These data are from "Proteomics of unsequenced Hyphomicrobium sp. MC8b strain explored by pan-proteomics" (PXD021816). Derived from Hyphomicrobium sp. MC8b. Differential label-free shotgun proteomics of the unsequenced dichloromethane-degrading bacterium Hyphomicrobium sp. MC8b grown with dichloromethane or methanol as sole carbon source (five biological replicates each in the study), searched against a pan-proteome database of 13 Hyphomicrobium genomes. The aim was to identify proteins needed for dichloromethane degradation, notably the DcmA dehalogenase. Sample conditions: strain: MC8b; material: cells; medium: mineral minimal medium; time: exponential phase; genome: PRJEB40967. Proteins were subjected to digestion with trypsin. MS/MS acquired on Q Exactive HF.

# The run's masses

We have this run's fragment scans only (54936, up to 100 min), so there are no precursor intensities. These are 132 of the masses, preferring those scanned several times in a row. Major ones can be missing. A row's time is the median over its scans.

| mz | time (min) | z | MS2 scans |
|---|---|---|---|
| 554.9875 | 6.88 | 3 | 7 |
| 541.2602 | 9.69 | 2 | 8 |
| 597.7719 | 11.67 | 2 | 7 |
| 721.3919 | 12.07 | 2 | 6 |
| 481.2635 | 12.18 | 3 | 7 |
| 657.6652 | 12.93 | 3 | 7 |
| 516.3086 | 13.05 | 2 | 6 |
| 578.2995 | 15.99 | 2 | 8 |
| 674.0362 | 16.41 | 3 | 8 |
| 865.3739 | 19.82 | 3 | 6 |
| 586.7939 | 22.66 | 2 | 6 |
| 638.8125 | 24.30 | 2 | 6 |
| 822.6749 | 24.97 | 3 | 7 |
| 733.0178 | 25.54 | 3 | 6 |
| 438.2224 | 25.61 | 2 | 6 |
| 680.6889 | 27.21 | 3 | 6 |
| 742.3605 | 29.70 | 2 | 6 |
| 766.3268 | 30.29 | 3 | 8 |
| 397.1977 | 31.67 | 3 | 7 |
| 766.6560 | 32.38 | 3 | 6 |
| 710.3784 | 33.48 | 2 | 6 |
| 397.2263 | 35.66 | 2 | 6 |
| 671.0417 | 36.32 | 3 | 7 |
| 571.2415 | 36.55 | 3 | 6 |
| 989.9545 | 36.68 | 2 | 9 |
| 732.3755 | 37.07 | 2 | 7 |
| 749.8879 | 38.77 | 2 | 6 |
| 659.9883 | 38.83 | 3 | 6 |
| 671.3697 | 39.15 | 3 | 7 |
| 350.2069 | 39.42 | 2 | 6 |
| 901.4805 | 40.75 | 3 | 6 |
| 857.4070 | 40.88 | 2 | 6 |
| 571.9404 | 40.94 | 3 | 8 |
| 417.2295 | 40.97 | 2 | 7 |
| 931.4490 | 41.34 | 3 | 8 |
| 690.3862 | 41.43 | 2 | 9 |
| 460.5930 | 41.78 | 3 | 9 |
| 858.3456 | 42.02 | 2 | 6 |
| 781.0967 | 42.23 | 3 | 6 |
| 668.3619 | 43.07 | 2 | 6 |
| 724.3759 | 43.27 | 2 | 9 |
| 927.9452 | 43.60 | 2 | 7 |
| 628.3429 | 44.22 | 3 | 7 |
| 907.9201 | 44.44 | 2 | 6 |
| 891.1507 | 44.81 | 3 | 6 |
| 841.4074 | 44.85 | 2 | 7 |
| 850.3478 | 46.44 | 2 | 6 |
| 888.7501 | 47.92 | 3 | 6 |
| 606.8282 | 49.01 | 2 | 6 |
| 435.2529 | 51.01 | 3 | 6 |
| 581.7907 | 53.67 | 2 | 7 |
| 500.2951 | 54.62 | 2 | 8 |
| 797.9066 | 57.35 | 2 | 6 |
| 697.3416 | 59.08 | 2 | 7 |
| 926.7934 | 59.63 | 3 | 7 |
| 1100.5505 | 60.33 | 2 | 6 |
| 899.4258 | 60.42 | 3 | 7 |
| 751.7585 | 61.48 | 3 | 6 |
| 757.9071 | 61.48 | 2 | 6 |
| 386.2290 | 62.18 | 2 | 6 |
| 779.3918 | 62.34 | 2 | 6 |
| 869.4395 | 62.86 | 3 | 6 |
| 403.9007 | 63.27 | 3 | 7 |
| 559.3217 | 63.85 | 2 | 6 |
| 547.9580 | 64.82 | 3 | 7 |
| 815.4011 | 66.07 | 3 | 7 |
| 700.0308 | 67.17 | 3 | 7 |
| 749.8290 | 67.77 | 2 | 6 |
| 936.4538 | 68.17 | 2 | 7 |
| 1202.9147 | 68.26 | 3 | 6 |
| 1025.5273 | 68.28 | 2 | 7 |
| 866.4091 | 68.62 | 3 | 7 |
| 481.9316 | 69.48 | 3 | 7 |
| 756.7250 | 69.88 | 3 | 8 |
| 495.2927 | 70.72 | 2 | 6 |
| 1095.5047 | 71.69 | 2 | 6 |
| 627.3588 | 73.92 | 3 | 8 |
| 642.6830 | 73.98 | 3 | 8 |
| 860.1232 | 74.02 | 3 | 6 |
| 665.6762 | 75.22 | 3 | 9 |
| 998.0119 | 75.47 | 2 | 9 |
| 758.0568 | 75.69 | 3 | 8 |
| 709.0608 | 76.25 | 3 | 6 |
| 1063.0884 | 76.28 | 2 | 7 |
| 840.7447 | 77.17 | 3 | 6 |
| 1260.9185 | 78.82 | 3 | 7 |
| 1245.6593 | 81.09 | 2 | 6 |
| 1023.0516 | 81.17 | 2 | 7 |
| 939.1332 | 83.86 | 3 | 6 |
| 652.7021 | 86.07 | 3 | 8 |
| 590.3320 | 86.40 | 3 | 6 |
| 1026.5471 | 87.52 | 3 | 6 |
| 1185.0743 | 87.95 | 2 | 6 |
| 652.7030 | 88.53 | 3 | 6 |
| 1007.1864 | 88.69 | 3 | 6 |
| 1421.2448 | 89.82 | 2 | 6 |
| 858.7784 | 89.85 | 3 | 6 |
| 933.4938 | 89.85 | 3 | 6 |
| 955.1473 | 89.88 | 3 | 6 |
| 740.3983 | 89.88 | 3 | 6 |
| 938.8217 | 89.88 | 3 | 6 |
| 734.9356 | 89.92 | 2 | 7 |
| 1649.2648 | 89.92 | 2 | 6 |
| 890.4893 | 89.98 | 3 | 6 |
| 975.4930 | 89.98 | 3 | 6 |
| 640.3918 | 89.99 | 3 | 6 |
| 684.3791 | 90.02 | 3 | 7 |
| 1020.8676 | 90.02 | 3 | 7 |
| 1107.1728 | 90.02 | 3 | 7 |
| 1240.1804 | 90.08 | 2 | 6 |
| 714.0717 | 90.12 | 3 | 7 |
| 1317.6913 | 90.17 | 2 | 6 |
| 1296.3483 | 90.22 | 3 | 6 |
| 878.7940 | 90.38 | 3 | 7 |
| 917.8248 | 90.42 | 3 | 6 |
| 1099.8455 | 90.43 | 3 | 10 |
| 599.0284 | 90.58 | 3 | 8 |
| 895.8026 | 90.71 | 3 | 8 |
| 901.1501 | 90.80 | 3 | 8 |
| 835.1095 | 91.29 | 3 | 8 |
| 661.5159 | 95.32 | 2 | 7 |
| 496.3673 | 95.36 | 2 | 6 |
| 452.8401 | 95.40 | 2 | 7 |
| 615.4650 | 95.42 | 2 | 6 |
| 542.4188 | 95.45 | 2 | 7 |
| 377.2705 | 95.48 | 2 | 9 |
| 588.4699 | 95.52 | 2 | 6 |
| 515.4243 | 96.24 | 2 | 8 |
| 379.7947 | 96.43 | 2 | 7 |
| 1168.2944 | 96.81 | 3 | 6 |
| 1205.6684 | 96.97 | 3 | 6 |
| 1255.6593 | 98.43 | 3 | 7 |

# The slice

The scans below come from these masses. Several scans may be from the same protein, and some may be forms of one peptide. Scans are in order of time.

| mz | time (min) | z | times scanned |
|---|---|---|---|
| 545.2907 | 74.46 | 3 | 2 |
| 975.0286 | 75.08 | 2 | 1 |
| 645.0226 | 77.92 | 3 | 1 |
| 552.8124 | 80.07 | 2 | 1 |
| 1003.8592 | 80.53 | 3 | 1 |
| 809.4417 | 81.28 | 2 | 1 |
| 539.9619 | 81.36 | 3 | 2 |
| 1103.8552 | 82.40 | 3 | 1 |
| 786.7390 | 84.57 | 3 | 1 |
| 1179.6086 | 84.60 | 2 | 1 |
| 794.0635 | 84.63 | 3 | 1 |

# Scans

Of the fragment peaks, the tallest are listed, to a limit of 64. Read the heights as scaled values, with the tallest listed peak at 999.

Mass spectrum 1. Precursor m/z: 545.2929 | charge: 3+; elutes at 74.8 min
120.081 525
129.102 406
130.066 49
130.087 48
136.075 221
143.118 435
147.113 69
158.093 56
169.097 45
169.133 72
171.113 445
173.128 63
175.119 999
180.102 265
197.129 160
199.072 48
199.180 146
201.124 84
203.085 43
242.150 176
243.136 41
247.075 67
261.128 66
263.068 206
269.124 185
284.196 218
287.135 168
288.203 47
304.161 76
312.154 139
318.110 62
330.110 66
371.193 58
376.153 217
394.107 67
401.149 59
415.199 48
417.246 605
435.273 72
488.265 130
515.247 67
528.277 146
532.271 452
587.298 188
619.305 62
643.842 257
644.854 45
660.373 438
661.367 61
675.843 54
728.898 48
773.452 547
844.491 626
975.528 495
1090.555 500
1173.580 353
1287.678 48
Leading candidate: IGLLM(ox)DMALKDLER (confidence 0.99)
Source protein: DNA-directed RNA polymerase subunit beta' (rpoC, A0A1I7ND08, Hyphomicrobium facile)
Fragment annotation:
a2+ 143.118
y1-NH3+ 158.093
b2+ 171.113
y1+ 175.119
internal MA 203.085
internal LE 243.136
internal DM 247.075
internal LM(ox) 261.128
internal M(ox)D 263.068
b3+ 284.196
y2-NH3+ 287.135
y2+ 304.161
internal DMA 318.110
internal LM(ox)D 376.153
internal M(ox)DM 394.107
y3+ 417.246
y8++ 488.265
y4-NH3+ 515.247
y4+ 532.271
y10-CH4SO++ 587.298
y10++ 619.305
y11-CH4SO++ 643.842
y5+ 660.373
y11++ 675.843
y6+ 773.452
y7+ 844.491
y8+ 975.528
y9+ 1090.555

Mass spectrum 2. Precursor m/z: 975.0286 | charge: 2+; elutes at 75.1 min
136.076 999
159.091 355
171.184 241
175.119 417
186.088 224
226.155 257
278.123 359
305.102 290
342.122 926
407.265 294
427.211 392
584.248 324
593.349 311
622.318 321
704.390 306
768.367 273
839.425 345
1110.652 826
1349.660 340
Leading candidate: M(ox)GHIELAAPVAHIWFLK (confidence 0.90)
Source protein: DNA-directed RNA polymerase subunit beta' (rpoC, A0A1I7ND08, Hyphomicrobium facile)
Fragment annotation:
imm(W) 159.091
b3-CH4SO+ 278.123
b3+ 342.122
y3+ 407.265
b5+ 584.248
y4+ 593.349
b12++ 622.318
internal PVAHIW 704.390
b7+ 768.367
y9+ 1110.652

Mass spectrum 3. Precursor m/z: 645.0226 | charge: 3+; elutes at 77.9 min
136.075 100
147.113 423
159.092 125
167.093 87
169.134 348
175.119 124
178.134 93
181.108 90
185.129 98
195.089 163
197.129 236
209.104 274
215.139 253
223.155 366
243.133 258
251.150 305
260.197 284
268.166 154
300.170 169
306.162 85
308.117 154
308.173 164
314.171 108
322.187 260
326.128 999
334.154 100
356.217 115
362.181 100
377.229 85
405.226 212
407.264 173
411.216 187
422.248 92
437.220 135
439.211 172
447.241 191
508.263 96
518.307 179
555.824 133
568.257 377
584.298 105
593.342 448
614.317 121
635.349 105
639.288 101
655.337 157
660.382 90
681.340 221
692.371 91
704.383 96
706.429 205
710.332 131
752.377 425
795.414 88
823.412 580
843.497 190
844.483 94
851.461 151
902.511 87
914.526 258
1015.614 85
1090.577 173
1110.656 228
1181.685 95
Compared with scan 2, this peptide measures about 16.00 Da lighter. The peaks in common include that scan's y3+, y4+ and y9+. Moved by the same mass, divided by the ion's charge: that scan's b3+ to 326.128, b5+ to 568.257, b7+ to 752.377, b12++ to 614.317.
Leading candidate: MGHIELAAPVAHIWFLK (confidence 0.99)
Source protein: DNA-directed RNA polymerase subunit beta' (rpoC, A0A1I7ND08, Hyphomicrobium facile)
Fragment annotation:
y1+ 147.113
imm(W) 159.092
internal GH-CO 167.093
internal PV-CO 169.134
internal AH-CO 181.108
internal LA 185.129
internal GH 195.089
internal PV 197.129
internal AH 209.104
internal IE-CO 215.139
internal HI-CO 223.155
internal IE 243.133
internal HI 251.150
y2+ 260.197
internal APV 268.166
internal IW 300.170
internal WF-CO 306.162
b3-H2O+ 308.117
internal GHI 308.173
internal ELA 314.171
internal AHI 322.187
b3+ 326.128
internal WF 334.154
internal IEL 356.217
internal PVAH 405.226
y3+ 407.264
a4+ 411.216
y6++ 422.248
b4+ 439.211
internal IWF 447.241
internal AHIW 508.263
internal PVAHI 518.307
y9++ 555.824
b5+ 568.257
internal HIWF 584.298
y4+ 593.342
b12++ 614.317
b6+ 681.340
y5+ 706.429
b7+ 752.377
a8+ 795.414
b8+ 823.412
y6+ 843.497
y7+ 914.526
b11+ 1090.577
y9+ 1110.656
y10+ 1181.685

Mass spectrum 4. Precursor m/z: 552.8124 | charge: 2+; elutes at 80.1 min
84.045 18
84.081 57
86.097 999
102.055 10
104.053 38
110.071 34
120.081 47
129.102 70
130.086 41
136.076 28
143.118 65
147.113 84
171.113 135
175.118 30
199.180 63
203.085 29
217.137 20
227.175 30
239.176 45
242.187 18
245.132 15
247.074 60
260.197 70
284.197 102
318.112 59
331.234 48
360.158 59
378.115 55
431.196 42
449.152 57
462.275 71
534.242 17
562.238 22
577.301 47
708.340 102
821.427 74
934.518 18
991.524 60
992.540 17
Leading candidate: IGLLMDMALK (confidence 0.99)
Source protein: DNA-directed RNA polymerase subunit beta' (rpoC, A0A1I7ND08, Hyphomicrobium facile)
Fragment annotation:
imm(K-NH3) 84.081
imm(L/I) 86.097
imm(M) 104.053
y1-H2O+ 129.102
y1-NH3+ 130.086
a2+ 143.118
y1+ 147.113
b2+ 171.113
internal LL-CO 199.180
internal MA 203.085
internal LM-CO 217.137
internal LL 227.175
y2-H2O+ 242.187
internal LM 245.132
internal MD 247.074
y2+ 260.197
b3+ 284.197
internal DMA 318.112
y3+ 331.234
internal LMD 360.158
internal MDM 378.115
internal DMAL 431.196
internal MDMA 449.152
y4+ 462.275
y5+ 577.301
y6+ 708.340
y7+ 821.427
y8+ 934.518
y9+ 991.524

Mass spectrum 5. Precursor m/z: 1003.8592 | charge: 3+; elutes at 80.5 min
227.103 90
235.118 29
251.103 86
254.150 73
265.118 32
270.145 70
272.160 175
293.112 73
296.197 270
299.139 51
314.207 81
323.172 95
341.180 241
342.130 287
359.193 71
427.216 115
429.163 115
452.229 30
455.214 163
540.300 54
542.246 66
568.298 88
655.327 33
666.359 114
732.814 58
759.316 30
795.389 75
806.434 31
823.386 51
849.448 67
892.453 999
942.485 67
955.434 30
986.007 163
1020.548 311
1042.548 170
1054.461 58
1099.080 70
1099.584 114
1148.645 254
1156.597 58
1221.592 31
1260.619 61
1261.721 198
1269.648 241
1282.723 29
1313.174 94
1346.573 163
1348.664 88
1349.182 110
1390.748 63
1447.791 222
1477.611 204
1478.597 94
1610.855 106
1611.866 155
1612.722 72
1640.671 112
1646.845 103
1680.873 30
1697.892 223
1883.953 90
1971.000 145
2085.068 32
Leading candidate: ISIASPEDILSWSYGEIKKPETINYR (confidence 0.99)
Source protein: DNA-directed RNA polymerase subunit beta' (rpoC, A0A1I7ND08, Hyphomicrobium facile)
Fragment annotation:
internal PE 227.103
internal SY 251.103
internal SIA-H2O 254.150
internal SIA 272.160
b3-H2O+ 296.197
b3+ 314.207
internal PED 342.130
internal SIAS 359.193
internal SPED 429.163
y3+ 452.229
internal PEDI 455.214
internal PEDIL 568.298
internal PEDILS 655.327
y5+ 666.359
y6+ 795.389
y14++ 849.448
y7+ 892.453
y15++ 942.485
y16++ 986.007
y8+ 1020.548
y17++ 1042.548
y18++ 1099.080
b20-NH3++ 1099.584
y9+ 1148.645
y19++ 1156.597
y21-H2O++ 1260.619
y10+ 1261.721
y21++ 1269.648
y22++ 1313.174
y23++ 1348.664
y11+ 1390.748
y12+ 1447.791
y13+ 1610.855
y13+ isotope 1611.866
y14-NH3+ 1680.873
y14+ 1697.892
y15+ 1883.953
y16+ 1971.000

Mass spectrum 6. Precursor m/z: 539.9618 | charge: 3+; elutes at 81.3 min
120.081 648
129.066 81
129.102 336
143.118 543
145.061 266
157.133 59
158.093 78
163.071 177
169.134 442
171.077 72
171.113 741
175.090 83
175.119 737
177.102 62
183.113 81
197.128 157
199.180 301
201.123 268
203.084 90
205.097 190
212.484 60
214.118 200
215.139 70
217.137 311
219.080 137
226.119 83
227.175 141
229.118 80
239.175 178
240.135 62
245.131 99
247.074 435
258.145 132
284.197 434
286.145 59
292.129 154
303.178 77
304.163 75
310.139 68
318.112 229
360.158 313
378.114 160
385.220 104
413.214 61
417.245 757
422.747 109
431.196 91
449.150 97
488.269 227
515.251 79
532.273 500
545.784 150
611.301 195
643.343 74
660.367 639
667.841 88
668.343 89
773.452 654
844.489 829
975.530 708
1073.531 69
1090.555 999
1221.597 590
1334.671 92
Against scan 1, this peptide measures about 15.99 Da lighter. The peaks in common include scan 1's y3+, y4+, y5+, y6+, y7+, y8+, y8++ and y9+. Moved by the same mass, divided by the ion's charge: that scan's y10++ to 611.301, y11++ to 667.841.
Leading candidate: IGLLMDMALKDLER (confidence 0.99)
Source protein: DNA-directed RNA polymerase subunit beta' (rpoC, A0A1I7ND08, Hyphomicrobium facile)
Fragment annotation:
a2+ 143.118
y1-NH3+ 158.093
b2+ 171.113
internal MA-CO 175.090
y1+ 175.119
internal LL-CO 199.180
internal DL-CO 201.123
internal MA 203.084
internal LM-CO 217.137
internal MD-CO 219.080
internal LL 227.175
internal DL 229.118
internal LM 245.131
internal MD 247.074
b3+ 284.197
y2+ 304.163
internal DMA 318.112
internal LMD 360.158
internal MDM 378.114
y3+ 417.245
y7++ 422.747
internal DMAL 431.196
internal MDMA 449.150
y8++ 488.269
y4-NH3+ 515.251
y4+ 532.273
y9++ 545.784
y10++ 611.301
b6+ 643.343
y5+ 660.367
y11++ 667.841
y11++ isotope 668.343
y6+ 773.452
y7+ 844.489
y8+ 975.530
y9-NH3+ 1073.531
y9+ 1090.555
y10+ 1221.597
y11+ 1334.671

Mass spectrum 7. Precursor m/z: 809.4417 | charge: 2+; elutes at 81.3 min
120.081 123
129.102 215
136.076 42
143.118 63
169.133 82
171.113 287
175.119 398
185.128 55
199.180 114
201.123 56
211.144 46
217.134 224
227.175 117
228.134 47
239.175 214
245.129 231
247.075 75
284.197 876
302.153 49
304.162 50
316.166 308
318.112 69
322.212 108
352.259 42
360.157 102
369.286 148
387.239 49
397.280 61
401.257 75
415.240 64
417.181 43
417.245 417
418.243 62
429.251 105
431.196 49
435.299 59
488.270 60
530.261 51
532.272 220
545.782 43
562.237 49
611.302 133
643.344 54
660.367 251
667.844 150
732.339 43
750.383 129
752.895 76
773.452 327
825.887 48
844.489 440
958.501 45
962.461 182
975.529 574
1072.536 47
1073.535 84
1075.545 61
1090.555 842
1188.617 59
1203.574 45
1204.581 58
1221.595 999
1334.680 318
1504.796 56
The same neutral mass as scan 6, at another charge and at about the same time. Shared peaks include that scan's y8+, y8++, y9+, y9++, y10+, y10++, y11+ and y11++.
Leading candidate: IGLLMDMALKDLER (confidence 0.99)
Source protein: DNA-directed RNA polymerase subunit beta' (rpoC, A0A1I7ND08, Hyphomicrobium facile)
Fragment annotation:
a2+ 143.118
b2+ 171.113
y1+ 175.119
internal AL 185.128
internal LL-CO 199.180
internal LL 227.175
internal MD 247.075
b3+ 284.197
y2+ 304.162
internal MAL 316.166
internal DMA 318.112
internal LMD 360.157
a4+ 369.286
b4+ 397.280
internal GLLM 415.240
y3+ 417.245
internal DMAL 431.196
y8++ 488.270
y4+ 532.272
y9++ 545.782
y10++ 611.302
b6+ 643.344
y5+ 660.367
y11++ 667.844
y13++ 752.895
y6+ 773.452
y7+ 844.489
b9+ 958.501
y8+ 975.529
y9-H2O+ 1072.536
y9-NH3+ 1073.535
y9+ 1090.555
y10+ 1221.595
y11+ 1334.680
y13+ 1504.796

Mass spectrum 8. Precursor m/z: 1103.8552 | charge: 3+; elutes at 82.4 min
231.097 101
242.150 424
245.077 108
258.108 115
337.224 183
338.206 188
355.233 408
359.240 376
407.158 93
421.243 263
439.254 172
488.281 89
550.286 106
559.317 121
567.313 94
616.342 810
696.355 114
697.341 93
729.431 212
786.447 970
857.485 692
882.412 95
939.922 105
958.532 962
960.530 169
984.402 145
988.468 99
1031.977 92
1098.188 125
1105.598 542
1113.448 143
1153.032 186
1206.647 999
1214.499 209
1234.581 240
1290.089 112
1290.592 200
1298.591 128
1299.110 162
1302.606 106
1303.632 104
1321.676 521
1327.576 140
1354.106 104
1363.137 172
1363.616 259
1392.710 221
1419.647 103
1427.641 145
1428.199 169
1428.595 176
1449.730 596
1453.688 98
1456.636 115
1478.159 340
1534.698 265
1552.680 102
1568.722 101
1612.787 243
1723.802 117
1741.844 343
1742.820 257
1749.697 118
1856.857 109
Leading candidate: QLLTEEQYNQAIDEYGADTFTAGIGAEAIR and a sodium ion in place of a proton (+21.982 Da), position not fixed by the fragments (confidence 0.90)
Source protein: DNA-directed RNA polymerase subunit beta' (rpoC, A0A1I7ND08, Hyphomicrobium facile)
Fragment annotation:
internal TE 231.097
b2+ 242.150
internal EQ 258.108
b3-H2O+ 337.224
b3-NH3+ 338.206
b3+ 355.233
y3+ 359.240
internal YGAD 407.158
b4-NH3+ 439.254
y4+ 488.281
y5+ 559.317
b5-H2O+ 567.313
y6+ 616.342
b6-H2O+ 696.355
b6-NH3+ 697.341
y7+ 729.431
y8+ 786.447
y9+ 857.485
y18++ 939.922
y10+ 958.532
b8-NH3+ 988.468
y20++ 1031.977
parent-NH3+++ 1098.188
y11+ 1105.598
y22++ 1153.032
y12+ 1206.647
y23++ 1234.581
y24-NH3++ 1290.089
y24-NH3++ isotope 1290.592
y24++ 1298.591
y13+ 1321.676
y25-H2O++ 1354.106
y25++ 1363.137
y14+ 1392.710
y26++ 1427.641
y15+ 1449.730
y27++ 1478.159
y28++ 1534.698
b13+ 1568.722
y16+ 1612.787
y17-H2O+ 1723.802
y17+ 1741.844

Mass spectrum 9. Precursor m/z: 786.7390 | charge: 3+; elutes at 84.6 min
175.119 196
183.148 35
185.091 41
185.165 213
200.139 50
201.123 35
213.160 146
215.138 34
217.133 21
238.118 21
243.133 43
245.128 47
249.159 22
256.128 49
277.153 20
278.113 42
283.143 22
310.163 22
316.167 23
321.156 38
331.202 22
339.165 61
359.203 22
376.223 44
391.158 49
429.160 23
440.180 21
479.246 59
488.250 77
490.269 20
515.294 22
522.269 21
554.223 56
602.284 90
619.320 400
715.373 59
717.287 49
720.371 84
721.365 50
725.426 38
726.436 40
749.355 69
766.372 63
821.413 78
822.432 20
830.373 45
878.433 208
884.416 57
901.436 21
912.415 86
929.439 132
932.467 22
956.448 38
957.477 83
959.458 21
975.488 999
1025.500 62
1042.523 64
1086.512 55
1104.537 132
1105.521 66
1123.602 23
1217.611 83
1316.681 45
Leading candidate: VLYFENYIVIEPGTTPFAER (confidence 0.99)
Source protein: DNA-directed RNA polymerase subunit beta' (rpoC, A0A1I7ND08, Hyphomicrobium facile)
Fragment annotation:
y1+ 175.119
a2+ 185.165
b2+ 213.160
internal IE-CO 215.138
internal PF-CO 217.133
internal PGT-H2O 238.118
internal IE 243.133
internal PF 245.128
internal LY-CO 249.159
internal PGT 256.128
internal LY 277.153
internal NY 278.113
y5++ 310.163
internal PFA 316.167
b3+ 376.223
internal FEN 391.158
internal YFE 440.180
y9-H2O++ 479.246
y9++ 488.250
internal NYIV 490.269
y4+ 522.269
internal YFEN 554.223
y5+ 619.320
y6+ 720.371
b6-NH3+ 749.355
b6+ 766.372
y7+ 821.413
y8+ 878.433
b7-NH3+ 912.415
b7+ 929.439
y9-H2O+ 957.477
y9+ 975.488
b8-NH3+ 1025.500
b8+ 1042.523
y10-H2O+ 1086.512
y10+ 1104.537
y11+ 1217.611
y12+ 1316.681

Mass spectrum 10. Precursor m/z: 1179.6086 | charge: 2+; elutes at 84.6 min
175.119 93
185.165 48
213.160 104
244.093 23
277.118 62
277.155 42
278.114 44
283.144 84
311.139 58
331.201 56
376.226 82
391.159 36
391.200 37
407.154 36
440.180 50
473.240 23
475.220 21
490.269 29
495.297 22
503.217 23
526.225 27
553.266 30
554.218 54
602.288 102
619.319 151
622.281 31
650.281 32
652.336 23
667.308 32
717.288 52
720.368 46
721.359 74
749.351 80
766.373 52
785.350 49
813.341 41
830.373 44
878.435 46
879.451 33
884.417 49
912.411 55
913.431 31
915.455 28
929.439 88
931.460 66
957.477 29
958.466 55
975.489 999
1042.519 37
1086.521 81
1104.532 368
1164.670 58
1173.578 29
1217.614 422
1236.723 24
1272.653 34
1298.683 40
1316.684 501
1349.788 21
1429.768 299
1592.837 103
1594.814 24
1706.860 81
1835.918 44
The same neutral mass as scan 9, at another charge and at about the same time. Shared peaks include scan 9's y1+, y5+, y6+, y8+, y9+, y10+, y11+ and y12+.
Leading candidate: VLYFENYIVIEPGTTPFAER (confidence 0.99)
Source protein: DNA-directed RNA polymerase subunit beta' (rpoC, A0A1I7ND08, Hyphomicrobium facile)
Fragment annotation:
y1+ 175.119
a2+ 185.165
b2+ 213.160
internal EN 244.093
internal FE 277.118
internal LY 277.155
internal NY 278.114
internal YF-CO 283.144
internal YF 311.139
b3+ 376.226
internal FEN 391.159
internal NYI 391.200
internal ENY 407.154
internal YFE 440.180
internal NYIV 490.269
internal LYFE 553.266
y5-NH3+ 602.288
y5+ 619.319
b5+ 652.336
y6+ 720.368
b6-NH3+ 749.351
b6+ 766.373
y8+ 878.435
b7-NH3+ 912.411
b7+ 929.439
y9-H2O+ 957.477
y9-NH3+ 958.466
y9+ 975.489
b8+ 1042.519
y10-H2O+ 1086.521
y10+ 1104.532
y11+ 1217.614
y12-H2O+ 1298.683
y12+ 1316.684
y13+ 1429.768
y14+ 1592.837
y15+ 1706.860
y16+ 1835.918

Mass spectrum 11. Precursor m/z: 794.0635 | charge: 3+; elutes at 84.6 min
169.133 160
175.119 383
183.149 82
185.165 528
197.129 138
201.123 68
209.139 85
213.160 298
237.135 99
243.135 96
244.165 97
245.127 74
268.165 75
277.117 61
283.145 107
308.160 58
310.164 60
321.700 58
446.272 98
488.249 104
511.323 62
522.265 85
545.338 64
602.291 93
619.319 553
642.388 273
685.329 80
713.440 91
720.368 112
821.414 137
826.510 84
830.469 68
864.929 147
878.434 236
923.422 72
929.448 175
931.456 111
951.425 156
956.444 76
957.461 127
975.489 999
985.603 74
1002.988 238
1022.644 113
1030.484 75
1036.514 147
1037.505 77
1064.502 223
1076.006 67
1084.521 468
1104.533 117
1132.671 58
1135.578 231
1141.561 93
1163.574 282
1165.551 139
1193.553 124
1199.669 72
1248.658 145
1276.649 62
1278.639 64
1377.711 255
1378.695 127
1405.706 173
Compared with scan 10, the neutral mass is about 21.97 Da heavier. Shared peaks include that scan's b2+, y1+, y5+, y6+, y8+, y9+ and y10+. Shifted by that mass: that scan's b7+ to 951.425, b8+ to 1064.502.
Leading candidate: VLYFENYIVIEPGTTPFAER, carrying a sodium ion in place of a proton (+21.982 Da) at an undetermined site (confidence 0.90)
Source protein: DNA-directed RNA polymerase subunit beta' (rpoC, A0A1I7ND08, Hyphomicrobium facile)
Fragment annotation:
y1+ 175.119
a2+ 185.165
b2+ 213.160
internal IE 243.135
internal PF 245.127
y5++ 310.164
y9++ 488.249
y4+ 522.265
y5-NH3+ 602.291
y5+ 619.319
y6+ 720.368
y7+ 821.414
y8+ 878.434
a7+ 923.422
y16++ 929.448
b7+ 951.425
y9+ 975.489
y17++ 1002.988
a8+ 1036.514
b8+ 1064.502
y18-NH3++ 1076.006
y18++ 1084.521
y10+ 1104.533
a9+ 1135.578
b9+ 1163.574
a10+ 1248.658
b10+ 1276.649
a11+ 1377.711
b11+ 1405.706

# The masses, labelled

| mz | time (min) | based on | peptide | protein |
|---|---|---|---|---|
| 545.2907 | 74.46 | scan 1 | IGLLM(ox)DMALKDLER | rpoC |
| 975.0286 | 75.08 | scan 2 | M(ox)GHIELAAPVAHIWFLK | rpoC |
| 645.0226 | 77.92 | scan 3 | MGHIELAAPVAHIWFLK | rpoC |
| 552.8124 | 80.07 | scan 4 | IGLLMDMALK | rpoC |
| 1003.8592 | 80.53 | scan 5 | ISIASPEDILSWSYGEIKKPETINYR | rpoC |
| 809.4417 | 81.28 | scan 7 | IGLLMDMALKDLER | rpoC |
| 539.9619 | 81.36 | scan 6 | IGLLMDMALKDLER | rpoC |
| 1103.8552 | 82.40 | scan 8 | QLLTEEQYNQAIDEYGADTFTAGIGAEAIR, carrying a sodium ion in place of a proton (+21.982 Da) at an undetermined site | rpoC |
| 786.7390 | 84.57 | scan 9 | VLYFENYIVIEPGTTPFAER | rpoC |
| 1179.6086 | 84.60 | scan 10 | VLYFENYIVIEPGTTPFAER | rpoC |
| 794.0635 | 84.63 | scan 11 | VLYFENYIVIEPGTTPFAER with a sodium ion in place of a proton (+21.982 Da) (unlocalised) | rpoC |

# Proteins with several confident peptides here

- Scans 1, 2, 3, 4, 5, 6, 7, 8, 9, 10 and 11: 6 peptides of DNA-directed RNA polymerase subunit beta' (rpoC, A0A1I7ND08, Hyphomicrobium facile). These scans cover residues 22-47, 102-118 and 124-187 of its 1406 residues.